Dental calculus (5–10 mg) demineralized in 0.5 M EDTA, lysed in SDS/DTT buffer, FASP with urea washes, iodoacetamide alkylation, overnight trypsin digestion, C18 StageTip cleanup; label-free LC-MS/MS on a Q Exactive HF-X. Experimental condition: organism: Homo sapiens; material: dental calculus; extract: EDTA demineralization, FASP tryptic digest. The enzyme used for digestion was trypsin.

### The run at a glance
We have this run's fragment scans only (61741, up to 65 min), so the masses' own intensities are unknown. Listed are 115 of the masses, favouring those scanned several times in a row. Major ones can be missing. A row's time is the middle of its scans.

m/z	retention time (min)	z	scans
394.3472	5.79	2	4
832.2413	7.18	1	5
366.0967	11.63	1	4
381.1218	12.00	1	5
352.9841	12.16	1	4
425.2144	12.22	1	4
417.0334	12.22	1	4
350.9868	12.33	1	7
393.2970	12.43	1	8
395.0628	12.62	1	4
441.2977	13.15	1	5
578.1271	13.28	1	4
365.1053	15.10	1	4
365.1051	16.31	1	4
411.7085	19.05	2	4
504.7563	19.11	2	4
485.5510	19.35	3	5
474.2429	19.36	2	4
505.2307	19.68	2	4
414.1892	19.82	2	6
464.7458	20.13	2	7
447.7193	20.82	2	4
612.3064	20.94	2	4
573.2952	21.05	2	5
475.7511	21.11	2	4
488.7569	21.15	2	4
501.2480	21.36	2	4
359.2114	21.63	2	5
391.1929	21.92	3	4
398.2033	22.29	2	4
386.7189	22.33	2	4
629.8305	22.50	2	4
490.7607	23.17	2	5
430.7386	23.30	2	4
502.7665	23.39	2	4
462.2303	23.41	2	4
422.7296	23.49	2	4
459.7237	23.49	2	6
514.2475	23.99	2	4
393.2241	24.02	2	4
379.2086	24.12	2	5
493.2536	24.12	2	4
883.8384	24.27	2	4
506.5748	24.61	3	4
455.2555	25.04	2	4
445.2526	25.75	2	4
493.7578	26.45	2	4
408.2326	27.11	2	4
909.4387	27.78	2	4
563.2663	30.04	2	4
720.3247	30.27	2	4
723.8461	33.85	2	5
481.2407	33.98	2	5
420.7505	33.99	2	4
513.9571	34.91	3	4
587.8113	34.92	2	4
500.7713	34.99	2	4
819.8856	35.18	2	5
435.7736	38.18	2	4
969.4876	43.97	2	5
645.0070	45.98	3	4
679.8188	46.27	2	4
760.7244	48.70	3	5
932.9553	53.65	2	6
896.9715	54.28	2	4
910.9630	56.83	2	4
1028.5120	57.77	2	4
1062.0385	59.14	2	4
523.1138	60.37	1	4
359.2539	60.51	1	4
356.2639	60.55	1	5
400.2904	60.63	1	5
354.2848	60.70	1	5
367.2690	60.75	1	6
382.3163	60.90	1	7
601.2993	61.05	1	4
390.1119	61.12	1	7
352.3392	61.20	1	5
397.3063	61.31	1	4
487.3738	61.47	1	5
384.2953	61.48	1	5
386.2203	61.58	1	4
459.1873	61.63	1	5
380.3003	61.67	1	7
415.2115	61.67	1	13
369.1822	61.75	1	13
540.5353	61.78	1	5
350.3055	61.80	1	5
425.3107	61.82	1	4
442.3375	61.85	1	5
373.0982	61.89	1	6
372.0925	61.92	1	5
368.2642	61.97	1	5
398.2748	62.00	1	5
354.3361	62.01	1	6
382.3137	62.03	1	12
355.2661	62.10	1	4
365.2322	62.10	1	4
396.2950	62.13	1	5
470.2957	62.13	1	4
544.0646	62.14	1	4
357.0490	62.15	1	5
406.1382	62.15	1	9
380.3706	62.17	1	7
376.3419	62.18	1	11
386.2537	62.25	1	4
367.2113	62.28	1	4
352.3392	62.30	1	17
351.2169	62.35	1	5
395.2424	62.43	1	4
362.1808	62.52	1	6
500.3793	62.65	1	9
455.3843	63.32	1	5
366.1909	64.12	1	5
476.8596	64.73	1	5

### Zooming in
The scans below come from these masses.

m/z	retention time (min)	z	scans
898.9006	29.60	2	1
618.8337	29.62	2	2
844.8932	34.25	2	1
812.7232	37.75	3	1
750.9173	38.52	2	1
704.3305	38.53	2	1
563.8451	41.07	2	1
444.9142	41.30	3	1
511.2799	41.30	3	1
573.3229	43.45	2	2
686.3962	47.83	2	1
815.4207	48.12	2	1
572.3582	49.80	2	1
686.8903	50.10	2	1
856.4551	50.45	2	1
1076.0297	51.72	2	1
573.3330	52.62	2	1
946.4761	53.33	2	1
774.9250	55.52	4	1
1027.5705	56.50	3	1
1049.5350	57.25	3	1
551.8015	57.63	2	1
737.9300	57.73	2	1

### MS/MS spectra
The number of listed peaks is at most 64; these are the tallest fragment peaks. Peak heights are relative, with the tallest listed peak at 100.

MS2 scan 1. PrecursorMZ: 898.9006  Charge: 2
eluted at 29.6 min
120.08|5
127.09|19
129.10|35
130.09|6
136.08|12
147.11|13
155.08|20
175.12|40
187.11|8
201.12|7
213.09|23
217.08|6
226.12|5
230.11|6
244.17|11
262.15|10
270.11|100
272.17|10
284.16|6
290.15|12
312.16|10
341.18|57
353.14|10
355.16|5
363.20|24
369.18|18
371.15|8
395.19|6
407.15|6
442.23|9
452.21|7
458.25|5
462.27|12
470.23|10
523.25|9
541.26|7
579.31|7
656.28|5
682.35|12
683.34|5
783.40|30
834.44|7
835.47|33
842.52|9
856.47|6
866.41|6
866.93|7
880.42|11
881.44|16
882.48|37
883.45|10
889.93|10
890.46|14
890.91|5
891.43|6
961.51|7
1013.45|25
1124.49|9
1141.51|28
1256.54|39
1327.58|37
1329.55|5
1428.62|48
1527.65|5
Ions assigned:
y1 +R: 175.12
y2 +S: 262.15
y3 +T: 363.20
y4 +V: 462.27
y6 +GY: 682.35
y7 +T: 783.40
y9 +N(+0.98)D: 1013.45
y10 +Q: 1141.51
y11 +D: 1256.54
y12 +A: 1327.58
y13 +T: 1428.62
b2 +GP: 155.08
b3 +D: 270.11
b4 +V: 369.18
b5 +T: 470.23
b6 +A: 541.26
y8-H2O: 880.42
y10-NH3: 1124.49
b5-H2O: 452.21
b6-H2O: 523.25
a2: 127.09
a4: 341.18
a5: 442.23
int(VT): 201.12
int(PD): 213.09
int(DT): 217.08
int(PDV): 312.16
imm Y: 136.08
Interpretation: GPDVTADQN(+0.98)DTGYVTSR
Certainty: 0.98

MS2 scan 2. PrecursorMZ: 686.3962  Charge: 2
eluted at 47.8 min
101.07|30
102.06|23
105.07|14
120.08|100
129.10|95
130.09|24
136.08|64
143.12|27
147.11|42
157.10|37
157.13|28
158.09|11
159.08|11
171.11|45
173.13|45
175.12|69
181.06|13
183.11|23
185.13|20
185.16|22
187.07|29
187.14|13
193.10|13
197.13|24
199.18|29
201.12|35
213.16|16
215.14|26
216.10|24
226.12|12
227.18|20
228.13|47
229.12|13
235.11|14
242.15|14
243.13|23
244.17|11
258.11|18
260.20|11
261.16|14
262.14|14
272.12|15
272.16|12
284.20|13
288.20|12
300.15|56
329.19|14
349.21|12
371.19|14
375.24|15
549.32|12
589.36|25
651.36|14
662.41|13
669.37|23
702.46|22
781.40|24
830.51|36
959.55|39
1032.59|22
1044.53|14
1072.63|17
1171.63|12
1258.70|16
Ions assigned:
y1 +R: 175.12
y3 +IS: 375.24
y5 +TI: 589.36
y6 +L: 702.46
y7 +Q: 830.51
y8 +E: 959.55
y9 +L: 1072.63
y11 +GE: 1258.70
b2 +IG: 171.11
b3 +E: 300.15
y1-NH3: 158.09
a2: 143.12
a3: 272.16
int(LEQ): 371.19
imm Q: 101.07
imm E: 102.06
Interpretation: IGELEQLTIISR
Certainty: 0.98

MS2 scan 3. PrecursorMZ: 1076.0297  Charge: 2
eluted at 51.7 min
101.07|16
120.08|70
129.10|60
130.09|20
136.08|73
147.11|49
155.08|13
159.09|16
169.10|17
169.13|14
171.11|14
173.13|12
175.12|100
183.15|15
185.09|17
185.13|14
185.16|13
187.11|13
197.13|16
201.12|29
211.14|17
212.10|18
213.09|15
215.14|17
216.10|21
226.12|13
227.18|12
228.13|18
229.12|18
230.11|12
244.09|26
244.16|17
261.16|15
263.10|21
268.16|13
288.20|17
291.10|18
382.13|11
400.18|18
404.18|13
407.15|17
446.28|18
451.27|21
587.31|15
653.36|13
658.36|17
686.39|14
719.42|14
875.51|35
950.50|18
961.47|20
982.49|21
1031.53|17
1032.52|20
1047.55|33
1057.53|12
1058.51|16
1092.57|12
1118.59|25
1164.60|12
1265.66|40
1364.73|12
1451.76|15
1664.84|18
Ions assigned:
y1 +R: 175.12
y2 +I: 288.20
y6: 719.42
y8 +GV: 875.51
y10 +GD: 1047.55
y11 +A: 1118.59
y12 +F: 1265.66
y13 +V: 1364.73
y14 +S: 1451.76
int(AGD): 244.09
int(PSSQ): 400.18
imm Q: 101.07
imm F: 120.08
Interpretation: GQDPSSQSVFAGDGVFGQVIR
Certainty: 0.90

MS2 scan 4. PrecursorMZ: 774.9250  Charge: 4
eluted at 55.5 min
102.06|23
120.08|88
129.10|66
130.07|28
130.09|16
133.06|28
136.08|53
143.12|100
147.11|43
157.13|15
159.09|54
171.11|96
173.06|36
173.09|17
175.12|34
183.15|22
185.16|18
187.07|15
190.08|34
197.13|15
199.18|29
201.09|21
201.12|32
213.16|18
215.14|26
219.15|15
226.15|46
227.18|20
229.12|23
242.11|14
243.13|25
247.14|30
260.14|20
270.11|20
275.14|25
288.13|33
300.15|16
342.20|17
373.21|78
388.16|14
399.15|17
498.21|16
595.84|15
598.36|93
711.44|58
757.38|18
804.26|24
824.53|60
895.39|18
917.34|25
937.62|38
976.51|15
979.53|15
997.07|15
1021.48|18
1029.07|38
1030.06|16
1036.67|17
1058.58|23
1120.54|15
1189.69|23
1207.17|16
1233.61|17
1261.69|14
Ions assigned:
y1 +K: 147.11
y3 +PE: 373.21
y5 +PK: 598.36
y6 +L: 711.44
y7 +I: 824.53
y8 +L: 937.62
y9 +V: 1036.67
y18++: 1029.07
b2 +VA: 171.11
b3 +E: 300.15
y1-H2O: 129.10
y1-NH3: 130.09
y18-CH4SO++: 997.07
a2: 143.12
int(VLE): 342.20
imm E: 102.06
imm F: 120.08
Interpretation: VAEGTQVLELPFKGDDITM(+15.99)VLILPKPEK
Certainty: 0.90

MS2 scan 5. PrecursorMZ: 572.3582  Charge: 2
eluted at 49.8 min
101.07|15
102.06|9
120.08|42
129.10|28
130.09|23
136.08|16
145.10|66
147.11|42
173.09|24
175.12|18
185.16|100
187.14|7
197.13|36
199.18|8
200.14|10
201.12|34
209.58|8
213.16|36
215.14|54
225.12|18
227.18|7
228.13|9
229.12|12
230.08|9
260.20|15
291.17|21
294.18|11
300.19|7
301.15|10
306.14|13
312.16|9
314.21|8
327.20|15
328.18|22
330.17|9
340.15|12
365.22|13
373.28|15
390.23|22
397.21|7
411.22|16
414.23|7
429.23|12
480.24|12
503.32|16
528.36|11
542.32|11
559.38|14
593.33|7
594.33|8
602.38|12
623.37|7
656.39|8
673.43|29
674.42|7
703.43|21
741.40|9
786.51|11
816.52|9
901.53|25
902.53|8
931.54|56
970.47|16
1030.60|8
Ions assigned:
y1 +K: 147.11
y3 +GS: 291.17
y4 +V: 390.23
y5 +L: 503.32
y6 +V: 602.38
y7 +T: 703.43
y8 +L: 816.52
y9 +D: 931.54
b2 +LV: 213.16
b3 +D: 328.18
b5 +LT: 542.32
y1-H2O: 129.10
y1-NH3: 130.09
b6-H2O: 623.37
a2: 185.16
a3: 300.19
int(DLT-H2O): 312.16
int(LTV): 314.21
int(DLT): 330.17
int(VDLT): 429.23
Interpretation: LVDLTVLVGSK
Certainty: 0.90

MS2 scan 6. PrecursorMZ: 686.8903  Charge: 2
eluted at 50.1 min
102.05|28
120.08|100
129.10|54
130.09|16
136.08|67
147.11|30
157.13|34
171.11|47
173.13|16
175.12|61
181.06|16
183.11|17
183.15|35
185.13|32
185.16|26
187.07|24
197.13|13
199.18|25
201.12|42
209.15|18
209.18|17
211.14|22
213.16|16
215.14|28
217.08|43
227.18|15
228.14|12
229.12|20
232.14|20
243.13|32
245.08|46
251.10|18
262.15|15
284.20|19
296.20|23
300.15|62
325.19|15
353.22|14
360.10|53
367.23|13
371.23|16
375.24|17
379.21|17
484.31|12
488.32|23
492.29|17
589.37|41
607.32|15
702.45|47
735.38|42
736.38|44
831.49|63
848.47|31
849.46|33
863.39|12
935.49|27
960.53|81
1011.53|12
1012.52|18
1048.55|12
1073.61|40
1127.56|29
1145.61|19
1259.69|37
Relative to scan 2, this peptide measures about 0.99 Da heavier. Recurring here: that scan's b2, b3, y1, y3, y5 and y6. Moved by the same mass: scan 2's y7 to 831.49, y8 to 960.53, y9 to 1073.61, y11 to 1259.69.
Ions assigned:
y1 +R: 175.12
y2 +S: 262.15
y3 +I: 375.24
y4 +I: 488.32
y5 +T: 589.37
y6 +L: 702.45
y7 +Q(+0.98): 831.49
y8 +E: 960.53
y9 +L: 1073.61
y11 +GE: 1259.69
b2 +IG: 171.11
b3 +E: 300.15
imm E: 102.05
Interpretation: IGELEQ(+0.98)LTIISR
Certainty: 0.99

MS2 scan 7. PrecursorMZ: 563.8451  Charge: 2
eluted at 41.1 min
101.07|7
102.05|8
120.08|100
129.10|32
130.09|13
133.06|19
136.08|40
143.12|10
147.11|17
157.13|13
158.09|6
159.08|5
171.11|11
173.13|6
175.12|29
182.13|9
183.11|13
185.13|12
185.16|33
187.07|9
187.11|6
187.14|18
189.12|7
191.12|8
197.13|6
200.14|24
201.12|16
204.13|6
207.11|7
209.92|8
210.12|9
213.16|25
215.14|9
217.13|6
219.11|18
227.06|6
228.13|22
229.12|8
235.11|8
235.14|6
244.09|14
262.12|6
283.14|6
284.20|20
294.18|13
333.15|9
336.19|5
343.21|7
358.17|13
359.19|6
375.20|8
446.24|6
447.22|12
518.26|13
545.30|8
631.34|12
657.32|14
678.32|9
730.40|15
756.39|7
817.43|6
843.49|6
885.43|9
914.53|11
Ions assigned:
y1 +K: 147.11
y2 +G: 204.13
y5 +GGE: 447.22
y6 +A: 518.26
y7 +L: 631.34
y9 +VI: 843.49
y10 +A: 914.53
b2 +VL: 213.16
b3 +A: 284.20
y1-H2O: 129.10
y1-NH3: 130.09
y2-NH3: 187.11
a2: 185.16
int(GGE): 244.09
imm E: 102.05
Interpretation: VLAVILAGGEGK
Certainty: 0.98

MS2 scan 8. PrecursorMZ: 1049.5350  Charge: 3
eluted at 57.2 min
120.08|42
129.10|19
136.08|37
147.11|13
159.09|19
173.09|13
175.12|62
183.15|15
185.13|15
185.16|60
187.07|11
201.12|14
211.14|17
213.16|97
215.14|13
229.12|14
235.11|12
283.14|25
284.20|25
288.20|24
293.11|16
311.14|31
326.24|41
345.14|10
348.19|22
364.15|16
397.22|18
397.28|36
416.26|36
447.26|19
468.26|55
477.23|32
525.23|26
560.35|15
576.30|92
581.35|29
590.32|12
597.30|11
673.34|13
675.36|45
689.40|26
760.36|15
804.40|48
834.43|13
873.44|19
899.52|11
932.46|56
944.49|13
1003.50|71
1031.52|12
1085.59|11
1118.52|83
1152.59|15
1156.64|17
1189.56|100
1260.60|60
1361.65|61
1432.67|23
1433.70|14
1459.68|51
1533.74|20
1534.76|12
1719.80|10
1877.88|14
Ions assigned:
y1 +R: 175.12
y2 +I: 288.20
y4 +GA: 416.26
y5 +C(+57.02): 576.30
y6 +V: 675.36
y7 +E: 804.40
y8 +Q: 932.46
y9 +A: 1003.50
y10 +D: 1118.52
y11 +A: 1189.56
y12 +A: 1260.60
y13 +T: 1361.65
y14 +A: 1432.67
y15 +T: 1533.74
y17 +GE: 1719.80
y19 +GT: 1877.88
b2 +IV: 213.16
b3 +I: 326.24
b4 +A: 397.28
b5 +Y: 560.35
b8 +EPI: 899.52
b9 +W: 1085.59
b10 +A: 1156.64
a2: 185.16
int(TA): 173.09
int(PI-CO): 183.15
int(IA): 185.13
int(GE): 187.07
int(EV-CO): 201.12
int(PI): 211.14
int(EV): 229.12
int(AY): 235.11
int(VIA): 284.20
int(YE): 293.11
int(GTGE): 345.14
int(IAY): 348.19
int(AYE): 364.15
int(PIW): 397.22
int(VIAY): 447.26
int(PIWA): 468.26
int(IAYE): 477.23
int(PIWAI): 581.35
imm Y: 136.08
imm W: 159.09
Interpretation: IVIAYEPIWAIGTGETATAADAQEVC(+57.02)GAIR
Certainty: 0.99

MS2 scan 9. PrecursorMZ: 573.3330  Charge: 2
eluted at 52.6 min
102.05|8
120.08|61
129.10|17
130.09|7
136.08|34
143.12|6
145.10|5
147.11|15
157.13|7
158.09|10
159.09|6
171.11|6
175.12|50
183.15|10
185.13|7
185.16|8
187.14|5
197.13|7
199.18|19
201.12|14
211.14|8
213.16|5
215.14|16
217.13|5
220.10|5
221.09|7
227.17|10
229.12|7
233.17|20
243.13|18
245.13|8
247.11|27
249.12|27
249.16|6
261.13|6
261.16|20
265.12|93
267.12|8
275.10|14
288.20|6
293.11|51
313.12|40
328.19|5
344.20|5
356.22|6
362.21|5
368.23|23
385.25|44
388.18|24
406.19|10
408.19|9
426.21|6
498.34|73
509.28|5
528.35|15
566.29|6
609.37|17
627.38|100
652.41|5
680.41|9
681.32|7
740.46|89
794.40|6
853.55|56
Ions assigned:
y1 +R: 175.12
y2 +L: 288.20
y3 +P: 385.25
y4 +L: 498.34
y5 +E: 627.38
y6 +L: 740.46
y7 +L: 853.55
b2 +EY: 293.11
b3 +L: 406.19
y1-NH3: 158.09
y3-NH3: 368.23
y5-H2O: 609.37
b2-H2O: 275.10
b3-H2O: 388.18
a1: 102.05
a2: 265.12
int(LP-CO): 183.15
int(LL-CO): 199.18
int(LP): 211.14
int(LE-CO): 215.14
int(LL): 227.17
int(LE): 243.13
int(LLE): 356.22
imm Y: 136.08
Interpretation: EYLLELPLR
Certainty: 0.98

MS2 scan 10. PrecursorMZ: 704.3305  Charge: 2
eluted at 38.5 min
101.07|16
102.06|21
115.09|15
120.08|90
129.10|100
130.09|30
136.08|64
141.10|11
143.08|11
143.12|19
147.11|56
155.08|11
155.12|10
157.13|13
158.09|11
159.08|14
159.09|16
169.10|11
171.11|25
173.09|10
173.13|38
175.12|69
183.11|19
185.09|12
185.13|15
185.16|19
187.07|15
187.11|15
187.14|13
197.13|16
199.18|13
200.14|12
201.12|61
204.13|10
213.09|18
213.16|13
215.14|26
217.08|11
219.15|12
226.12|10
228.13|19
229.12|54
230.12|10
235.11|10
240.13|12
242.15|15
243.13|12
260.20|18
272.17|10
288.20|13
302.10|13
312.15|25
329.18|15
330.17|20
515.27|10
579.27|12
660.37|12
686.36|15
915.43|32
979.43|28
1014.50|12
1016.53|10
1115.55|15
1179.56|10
Ions assigned:
y1 +R: 175.12
y4 +AWM(+15.99): 579.27
y8: 979.43
y10 +TV: 1179.56
b2 +VE: 229.12
b3 +T: 330.17
y1-NH3: 158.09
y4-CH4SO: 515.27
y8-CH4SO: 915.43
y9-CH4SO: 1014.50
y10-CH4SO: 1115.55
b3-H2O: 312.15
a2: 201.12
imm E: 102.06
imm W: 159.09
Interpretation: VETVGDDIAWM(+15.99)R
Certainty: 0.90

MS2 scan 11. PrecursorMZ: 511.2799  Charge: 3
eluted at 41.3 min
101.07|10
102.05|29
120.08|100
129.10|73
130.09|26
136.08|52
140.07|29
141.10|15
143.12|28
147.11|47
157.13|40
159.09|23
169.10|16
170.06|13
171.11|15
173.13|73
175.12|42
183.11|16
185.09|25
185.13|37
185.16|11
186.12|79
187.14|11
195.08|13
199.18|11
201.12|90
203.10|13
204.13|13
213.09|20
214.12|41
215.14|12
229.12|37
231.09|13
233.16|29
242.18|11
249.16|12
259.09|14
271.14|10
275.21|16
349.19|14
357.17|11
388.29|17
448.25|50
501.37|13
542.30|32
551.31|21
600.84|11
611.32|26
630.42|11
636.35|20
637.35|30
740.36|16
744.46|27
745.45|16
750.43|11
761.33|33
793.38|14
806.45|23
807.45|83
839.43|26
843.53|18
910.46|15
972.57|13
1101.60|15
Ions assigned:
y1 +K: 147.11
y2 +K: 275.21
y7: 843.53
y8 +E: 972.57
y9 +E: 1101.60
y9++: 551.31
y10++ +V: 600.84
b2 +ET: 231.09
y1-H2O: 129.10
y1-NH3: 130.09
y9-H2O++: 542.30
b2-H2O: 213.09
a1: 102.05
a2: 203.10
Interpretation: ETTVEEINEIVKK
Certainty: 0.98

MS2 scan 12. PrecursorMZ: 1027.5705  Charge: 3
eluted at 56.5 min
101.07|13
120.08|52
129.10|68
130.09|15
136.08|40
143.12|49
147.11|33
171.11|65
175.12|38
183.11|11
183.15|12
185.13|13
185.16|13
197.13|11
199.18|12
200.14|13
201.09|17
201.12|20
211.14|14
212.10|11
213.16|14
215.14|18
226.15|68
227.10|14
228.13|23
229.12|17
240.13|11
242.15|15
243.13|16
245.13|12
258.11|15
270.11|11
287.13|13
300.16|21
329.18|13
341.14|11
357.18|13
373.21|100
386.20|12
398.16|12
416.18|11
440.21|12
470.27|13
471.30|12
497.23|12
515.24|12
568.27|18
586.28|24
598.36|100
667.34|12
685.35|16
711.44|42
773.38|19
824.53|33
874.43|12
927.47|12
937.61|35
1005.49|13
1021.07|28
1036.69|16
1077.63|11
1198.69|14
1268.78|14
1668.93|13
Against scan 4, the neutral mass is about 15.98 Da lighter. The peaks in common include scan 4's b3, y1, y3, y5, y6, y7, y8 and y9. Shifted by that mass, divided by the ion's charge: that scan's y18++ to 1021.07.
Ions assigned:
y1 +K: 147.11
y3 +PE: 373.21
y5 +PK: 598.36
y6 +L: 711.44
y7 +I: 824.53
y8 +L: 937.61
y9 +V: 1036.69
y11 +TM: 1268.78
y15: 1668.93
y18++ +PFK: 1021.07
y19++ +L: 1077.63
y21++ +LE: 1198.69
b2 +VA: 171.11
b3 +E: 300.16
b4 +G: 357.18
b6 +TQ: 586.28
b7 +V: 685.35
b9 +LE: 927.47
y1-H2O: 129.10
y1-NH3: 130.09
y4-H2O++: 242.15
b5-H2O: 440.21
b6-H2O: 568.27
b7-H2O: 667.34
a2: 143.12
a4: 329.18
int(LP-CO): 183.15
int(VL-CO): 185.16
int(IT-H2O): 197.13
int(QV-CO): 200.14
int(AE): 201.09
int(DI-CO): 201.12
int(LP): 211.14
int(VL): 213.16
int(IT): 215.14
int(PK): 226.15
int(PE): 227.10
int(QV): 228.13
int(DI): 229.12
int(LE): 243.13
int(PF): 245.13
int(AEG): 258.11
int(GTQ): 287.13
int(GTQV): 386.20
int(EGTQ): 416.18
imm Q: 101.07
imm F: 120.08
Interpretation: VAEGTQVLELPFKGDDITMVLILPKPEK
Certainty: 0.99

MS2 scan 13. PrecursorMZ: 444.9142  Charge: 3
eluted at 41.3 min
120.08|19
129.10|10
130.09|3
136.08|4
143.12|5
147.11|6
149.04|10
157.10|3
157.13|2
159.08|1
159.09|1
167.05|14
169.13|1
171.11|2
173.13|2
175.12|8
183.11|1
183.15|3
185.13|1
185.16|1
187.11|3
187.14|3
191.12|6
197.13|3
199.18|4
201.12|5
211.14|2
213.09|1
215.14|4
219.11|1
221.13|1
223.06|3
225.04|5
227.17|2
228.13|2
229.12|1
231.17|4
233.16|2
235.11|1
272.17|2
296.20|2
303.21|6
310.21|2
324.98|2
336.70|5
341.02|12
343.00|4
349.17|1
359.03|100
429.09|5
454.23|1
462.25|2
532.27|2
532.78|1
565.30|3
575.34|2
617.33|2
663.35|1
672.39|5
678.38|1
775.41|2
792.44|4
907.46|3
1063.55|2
Ions assigned:
y1 +R: 175.12
y2 +K: 303.21
y4 +FD: 565.30
y5 +I: 678.38
y7 +DN: 907.46
y7++: 454.23
y9 +GV: 1063.55
y11++ +GL: 617.33
b2 +VG: 157.10
a2: 129.10
imm F: 120.08
Interpretation: VGLGVDNIFDKR
Certainty: 0.99

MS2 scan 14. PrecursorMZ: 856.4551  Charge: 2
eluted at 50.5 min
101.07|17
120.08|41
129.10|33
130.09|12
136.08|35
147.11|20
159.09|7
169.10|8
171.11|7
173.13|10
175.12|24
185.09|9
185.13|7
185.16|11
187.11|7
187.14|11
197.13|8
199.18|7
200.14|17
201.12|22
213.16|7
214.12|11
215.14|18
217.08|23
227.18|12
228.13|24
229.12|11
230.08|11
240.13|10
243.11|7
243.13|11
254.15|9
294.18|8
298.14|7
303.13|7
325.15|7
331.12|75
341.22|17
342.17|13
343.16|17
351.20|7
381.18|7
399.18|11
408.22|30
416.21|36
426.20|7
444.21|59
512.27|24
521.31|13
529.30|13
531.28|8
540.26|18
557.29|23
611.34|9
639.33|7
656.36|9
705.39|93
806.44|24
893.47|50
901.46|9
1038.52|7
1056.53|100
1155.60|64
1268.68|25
Ions assigned:
y1 +K: 147.11
y2 +F: 294.18
y3 +G: 351.20
y4 +G: 408.22
y5 +L: 521.31
y7 +PS: 705.39
y8 +T: 806.44
y9 +S: 893.47
y10 +Y: 1056.53
y11 +V: 1155.60
y12 +L: 1268.68
b2 +TD: 217.08
b3 +N: 331.12
b4 +L: 444.21
b5 +L: 557.29
b6 +V: 656.36
y1-H2O: 129.10
y1-NH3: 130.09
y10-H2O: 1038.52
b4-H2O: 426.20
b5-NH3: 540.26
b6-NH3: 639.33
a3: 303.13
a4: 416.21
a5: 529.30
int(LG): 171.11
int(SL-CO): 173.13
int(PS): 185.09
int(LV-CO): 185.16
int(LL-CO): 199.18
int(NL-CO): 200.14
int(SL): 201.12
int(LV): 213.16
int(LL): 227.18
int(NL): 228.13
int(DN): 230.08
int(NLL): 341.22
int(DNL): 343.16
imm F: 120.08
imm Y: 136.08
Interpretation: TDNLLVYSTPSLGGFK
Certainty: 0.99

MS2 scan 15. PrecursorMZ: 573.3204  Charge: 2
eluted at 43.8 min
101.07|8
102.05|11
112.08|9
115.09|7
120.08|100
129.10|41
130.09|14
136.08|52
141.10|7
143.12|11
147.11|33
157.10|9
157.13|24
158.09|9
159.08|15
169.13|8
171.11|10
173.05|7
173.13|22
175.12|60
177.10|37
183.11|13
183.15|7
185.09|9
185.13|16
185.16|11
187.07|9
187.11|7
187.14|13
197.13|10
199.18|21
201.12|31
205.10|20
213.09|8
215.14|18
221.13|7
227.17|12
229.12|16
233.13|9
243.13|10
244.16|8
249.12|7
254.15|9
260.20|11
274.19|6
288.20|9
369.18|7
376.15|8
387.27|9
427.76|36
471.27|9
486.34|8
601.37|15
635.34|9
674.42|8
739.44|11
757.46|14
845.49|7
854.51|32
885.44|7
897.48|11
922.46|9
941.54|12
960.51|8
Ions assigned:
y1 +R: 175.12
y2 +V: 274.19
y3 +L: 387.27
y4 +V: 486.34
y5 +D: 601.37
y6 +R: 757.46
y7 +P: 854.51
y7++: 427.76
y8 +S: 941.54
y8++: 471.27
b2 +GF: 205.10
y1-NH3: 158.09
y6-H2O: 739.44
a2: 177.10
imm F: 120.08
Interpretation: GFSPRDVLVR
Certainty: 0.90

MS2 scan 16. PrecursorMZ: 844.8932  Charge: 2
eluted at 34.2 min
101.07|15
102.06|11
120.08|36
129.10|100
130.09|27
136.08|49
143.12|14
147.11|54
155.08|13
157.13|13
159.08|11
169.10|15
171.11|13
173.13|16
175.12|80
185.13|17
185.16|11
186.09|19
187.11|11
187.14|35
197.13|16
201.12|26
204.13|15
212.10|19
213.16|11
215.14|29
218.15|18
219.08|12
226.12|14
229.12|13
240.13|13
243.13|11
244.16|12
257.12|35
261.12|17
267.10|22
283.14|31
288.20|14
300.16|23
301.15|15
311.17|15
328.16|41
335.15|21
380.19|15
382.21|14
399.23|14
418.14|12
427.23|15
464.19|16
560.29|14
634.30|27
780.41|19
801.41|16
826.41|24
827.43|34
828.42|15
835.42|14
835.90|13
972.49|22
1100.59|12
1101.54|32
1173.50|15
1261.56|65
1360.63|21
Ions assigned: nothing assigned
Interpretation: no reliable match

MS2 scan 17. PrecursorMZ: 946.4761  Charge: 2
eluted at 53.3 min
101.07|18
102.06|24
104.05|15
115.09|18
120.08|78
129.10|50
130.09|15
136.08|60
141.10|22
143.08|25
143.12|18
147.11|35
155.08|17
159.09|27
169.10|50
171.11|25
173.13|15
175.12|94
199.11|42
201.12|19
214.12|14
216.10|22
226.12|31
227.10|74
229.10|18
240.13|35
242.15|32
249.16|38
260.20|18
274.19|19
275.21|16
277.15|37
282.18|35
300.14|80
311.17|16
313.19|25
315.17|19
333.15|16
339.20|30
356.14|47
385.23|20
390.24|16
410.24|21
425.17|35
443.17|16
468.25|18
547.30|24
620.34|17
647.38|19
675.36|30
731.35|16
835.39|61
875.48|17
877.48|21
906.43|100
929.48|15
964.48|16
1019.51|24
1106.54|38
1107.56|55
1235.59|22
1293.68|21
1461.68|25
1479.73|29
Ions assigned:
y1 +K: 147.11
y2 +L: 260.20
y5 +SSW: 620.34
y8 +GTV: 877.48
y10 +TE: 1107.56
y12 +SV: 1293.68
y14 +GE: 1479.73
b2 +MP: 229.10
b3 +A: 300.14
y1-H2O: 129.10
y1-NH3: 130.09
imm E: 102.06
imm M: 104.05
imm W: 159.09
Interpretation: MPALGESVTEGTVSSWLK
Certainty: 0.99

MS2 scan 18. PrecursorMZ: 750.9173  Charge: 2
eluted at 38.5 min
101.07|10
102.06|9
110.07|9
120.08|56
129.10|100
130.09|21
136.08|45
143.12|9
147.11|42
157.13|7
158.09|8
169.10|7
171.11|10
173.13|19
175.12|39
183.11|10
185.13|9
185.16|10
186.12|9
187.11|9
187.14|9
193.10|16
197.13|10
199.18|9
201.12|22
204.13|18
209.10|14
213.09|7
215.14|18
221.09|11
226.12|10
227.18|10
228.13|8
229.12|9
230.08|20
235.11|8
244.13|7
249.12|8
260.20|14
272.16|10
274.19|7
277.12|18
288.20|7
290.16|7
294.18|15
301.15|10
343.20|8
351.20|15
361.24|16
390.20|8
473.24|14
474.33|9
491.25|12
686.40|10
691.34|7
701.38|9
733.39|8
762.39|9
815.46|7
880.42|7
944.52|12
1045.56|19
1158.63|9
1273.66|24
Ions assigned:
y1 +R: 175.12
y2 +L: 288.20
y7: 815.46
y9 +TE: 1045.56
y10 +L: 1158.63
y11 +D: 1273.66
y12++ +K: 701.38
b3 +VKD: 343.20
y1-NH3: 158.09
imm E: 102.06
Interpretation: VKDLTEDELVALR
Certainty: 0.99

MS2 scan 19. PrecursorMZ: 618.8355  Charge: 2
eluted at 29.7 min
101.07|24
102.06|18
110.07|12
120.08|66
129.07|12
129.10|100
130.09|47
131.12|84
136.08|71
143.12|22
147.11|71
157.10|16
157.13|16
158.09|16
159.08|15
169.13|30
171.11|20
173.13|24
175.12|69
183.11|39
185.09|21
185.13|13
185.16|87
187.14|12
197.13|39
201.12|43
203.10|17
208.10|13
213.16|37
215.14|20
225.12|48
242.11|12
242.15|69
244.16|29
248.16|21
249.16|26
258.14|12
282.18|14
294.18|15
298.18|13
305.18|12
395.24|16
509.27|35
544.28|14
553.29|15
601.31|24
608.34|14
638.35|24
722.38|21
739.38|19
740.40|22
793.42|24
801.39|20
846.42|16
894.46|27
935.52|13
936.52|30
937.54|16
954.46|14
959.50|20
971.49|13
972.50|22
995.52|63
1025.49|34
Ions assigned:
y1 +K: 147.11
y2 +T: 248.16
y3 +F: 395.24
y4 +N: 509.27
y5 +V: 608.34
y6 +N: 722.38
y7 +A: 793.42
y8 +T: 894.46
y9 +T: 995.52
b2 +LQ: 242.15
y1-H2O: 129.10
y1-NH3: 130.09
y10-H2O++: 553.29
b2-NH3: 225.12
b9-H2O: 971.49
imm Q: 101.07
imm F: 120.08
Interpretation: LQTTANVNFTK
Certainty: 0.99

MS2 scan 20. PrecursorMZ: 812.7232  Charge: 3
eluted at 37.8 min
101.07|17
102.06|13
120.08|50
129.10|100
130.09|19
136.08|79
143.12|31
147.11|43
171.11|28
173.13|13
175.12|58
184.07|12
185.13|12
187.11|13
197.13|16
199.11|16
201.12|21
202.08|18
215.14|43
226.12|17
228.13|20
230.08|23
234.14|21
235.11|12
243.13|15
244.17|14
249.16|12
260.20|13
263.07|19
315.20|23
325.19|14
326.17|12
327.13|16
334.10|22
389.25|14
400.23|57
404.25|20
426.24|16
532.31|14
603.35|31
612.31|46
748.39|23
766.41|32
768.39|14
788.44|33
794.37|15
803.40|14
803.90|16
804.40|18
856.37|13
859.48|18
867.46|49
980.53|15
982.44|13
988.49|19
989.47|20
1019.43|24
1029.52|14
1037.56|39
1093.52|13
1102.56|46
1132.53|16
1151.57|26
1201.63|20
Ions assigned:
y1 +K: 147.11
y2 +S: 234.14
y4 +GL: 404.25
y5 +Q: 532.31
y6 +A: 603.35
y7 +Y: 766.41
y8 +T: 867.46
y10 +GL: 1037.56
b2 +ND: 230.08
b3 +P: 327.13
y1-H2O: 129.10
y1-NH3: 130.09
y7-H2O: 748.39
y15-NH3++: 768.39
a2: 202.08
int(GIG): 228.13
imm Q: 101.07
imm E: 102.06
imm Y: 136.08
Interpretation: NDPQGEKN(+0.98)TEDGIGLTYAQGLSK
Certainty: 0.60
Close rivals: NDPQGEKNTEDGIGLTYAQGLSK at M+1 0.15; NDPQ(+0.98)GEKNTEDGIGLTYAQGLSK 0.15
Either deamidation, or the instrument picked a heavier isotope.

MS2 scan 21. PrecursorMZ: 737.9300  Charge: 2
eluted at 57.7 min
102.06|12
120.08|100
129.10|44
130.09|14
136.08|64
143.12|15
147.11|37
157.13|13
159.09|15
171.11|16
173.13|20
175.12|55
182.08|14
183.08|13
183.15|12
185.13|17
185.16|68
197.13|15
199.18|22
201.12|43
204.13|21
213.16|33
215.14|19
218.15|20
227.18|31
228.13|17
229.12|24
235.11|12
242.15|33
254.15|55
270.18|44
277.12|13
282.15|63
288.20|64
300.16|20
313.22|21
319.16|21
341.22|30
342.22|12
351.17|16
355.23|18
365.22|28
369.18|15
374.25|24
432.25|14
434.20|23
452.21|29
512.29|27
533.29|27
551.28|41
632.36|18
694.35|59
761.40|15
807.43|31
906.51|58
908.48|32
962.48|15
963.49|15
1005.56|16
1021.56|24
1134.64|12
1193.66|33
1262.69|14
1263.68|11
Ions assigned:
y1 +K: 147.11
y2 +G: 204.13
y3 +D: 319.16
y4 +L: 432.25
y5 +T: 533.29
y6 +V: 632.36
y7 +E: 761.40
y8 +F: 908.48
y9 +L: 1021.56
y10 +I: 1134.64
y12 +GA: 1262.69
b2 +VL: 213.16
b3 +G: 270.18
b4 +A: 341.22
y1-H2O: 129.10
y1-NH3: 130.09
a2: 185.16
a4: 313.22
int(LGA): 242.15
int(LGAI): 355.23
imm E: 102.06
imm F: 120.08
Interpretation: VLGAILFEVTLDGK
Certainty: 0.99

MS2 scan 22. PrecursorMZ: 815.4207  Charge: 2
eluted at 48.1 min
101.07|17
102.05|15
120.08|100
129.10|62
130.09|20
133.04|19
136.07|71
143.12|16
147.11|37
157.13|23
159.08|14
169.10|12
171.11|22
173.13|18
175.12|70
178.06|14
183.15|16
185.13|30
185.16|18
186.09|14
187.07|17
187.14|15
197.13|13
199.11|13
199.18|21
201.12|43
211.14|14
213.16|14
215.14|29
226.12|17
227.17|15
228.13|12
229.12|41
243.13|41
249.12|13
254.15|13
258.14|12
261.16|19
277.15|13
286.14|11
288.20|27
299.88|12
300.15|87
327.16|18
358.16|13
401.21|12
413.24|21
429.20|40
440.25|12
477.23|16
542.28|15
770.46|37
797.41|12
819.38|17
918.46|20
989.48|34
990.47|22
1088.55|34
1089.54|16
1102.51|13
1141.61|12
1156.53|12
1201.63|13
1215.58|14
Ions assigned:
y1 +K: 147.11
y2 +N: 261.16
y4 +TD: 477.23
y7 +NDL: 819.38
y8 +V: 918.46
y9 +A: 989.48
y10 +V: 1088.55
y11 +I: 1201.63
b2 +AD: 187.07
b3 +I: 300.15
b4 +E: 429.20
b5 +I: 542.28
y1-H2O: 129.10
y1-NH3: 130.09
a2: 159.08
int(DIE): 358.16
int(EIVA): 413.24
imm E: 102.05
Interpretation: ADIEIVAVNDLTDNK
Certainty: 0.99

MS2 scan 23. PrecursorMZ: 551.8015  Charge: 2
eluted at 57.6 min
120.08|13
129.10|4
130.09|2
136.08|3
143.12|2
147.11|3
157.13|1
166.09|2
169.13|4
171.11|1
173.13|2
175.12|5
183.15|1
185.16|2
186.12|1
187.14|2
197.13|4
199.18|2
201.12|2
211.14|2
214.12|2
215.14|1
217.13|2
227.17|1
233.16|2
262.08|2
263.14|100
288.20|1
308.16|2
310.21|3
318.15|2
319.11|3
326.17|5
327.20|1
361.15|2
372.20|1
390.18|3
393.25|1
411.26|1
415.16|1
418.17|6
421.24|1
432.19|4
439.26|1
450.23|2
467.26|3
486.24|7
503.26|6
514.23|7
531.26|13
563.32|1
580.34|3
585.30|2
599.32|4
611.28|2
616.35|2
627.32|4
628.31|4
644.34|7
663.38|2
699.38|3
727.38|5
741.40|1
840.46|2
Ions assigned:
y1 +F: 166.09
y2 +P: 263.14
b2 +LG: 171.11
b3 +M(+15.99): 318.15
b4 +N: 432.19
b5 +V: 531.26
b6 +I: 644.34
b7 +P: 741.40
b8 +V: 840.46
b5-CH4SO: 467.26
b5-NH3: 514.23
b6-CH4SO: 580.34
b6-NH3: 627.32
a2: 143.12
a5: 503.26
a6: 616.35
int(PV-CO): 169.13
int(IP-CO): 183.15
int(NV-CO): 186.12
int(PV): 197.13
int(IP): 211.14
int(NV): 214.12
int(M(+15.99)N): 262.08
int(VIP): 310.21
int(GM(+15.99)N): 319.11
int(NVI): 327.20
int(M(+15.99)NV): 361.15
int(GM(+15.99)NV): 418.17
imm F: 120.08
Interpretation: LGM(+15.99)NVIPVPF
Certainty: 0.99

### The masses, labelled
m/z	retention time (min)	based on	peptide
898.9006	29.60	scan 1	GPDVTADQN(+0.98)DTGYVTSR
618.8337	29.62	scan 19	LQTTANVNFTK
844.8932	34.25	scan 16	unknown
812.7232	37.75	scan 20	NDPQGEKN(+0.98)TEDGIGLTYAQGLSK (uncertain)
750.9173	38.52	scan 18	VKDLTEDELVALR
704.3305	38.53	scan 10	VETVGDDIAWM(+15.99)R
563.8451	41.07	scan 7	VLAVILAGGEGK
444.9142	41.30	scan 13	VGLGVDNIFDKR
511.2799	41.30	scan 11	ETTVEEINEIVKK
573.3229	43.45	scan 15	GFSPRDVLVR
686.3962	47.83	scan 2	IGELEQLTIISR
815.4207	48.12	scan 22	ADIEIVAVNDLTDNK
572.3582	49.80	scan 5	LVDLTVLVGSK
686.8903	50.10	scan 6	IGELEQ(+0.98)LTIISR
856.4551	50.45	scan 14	TDNLLVYSTPSLGGFK
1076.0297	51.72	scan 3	GQDPSSQSVFAGDGVFGQVIR
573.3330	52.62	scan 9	EYLLELPLR
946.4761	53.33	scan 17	MPALGESVTEGTVSSWLK
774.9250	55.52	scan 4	VAEGTQVLELPFKGDDITM(+15.99)VLILPKPEK
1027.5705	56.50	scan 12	VAEGTQVLELPFKGDDITMVLILPKPEK
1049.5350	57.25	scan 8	IVIAYEPIWAIGTGETATAADAQEVC(+57.02)GAIR
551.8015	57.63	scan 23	LGM(+15.99)NVIPVPF
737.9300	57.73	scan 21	VLGAILFEVTLDGK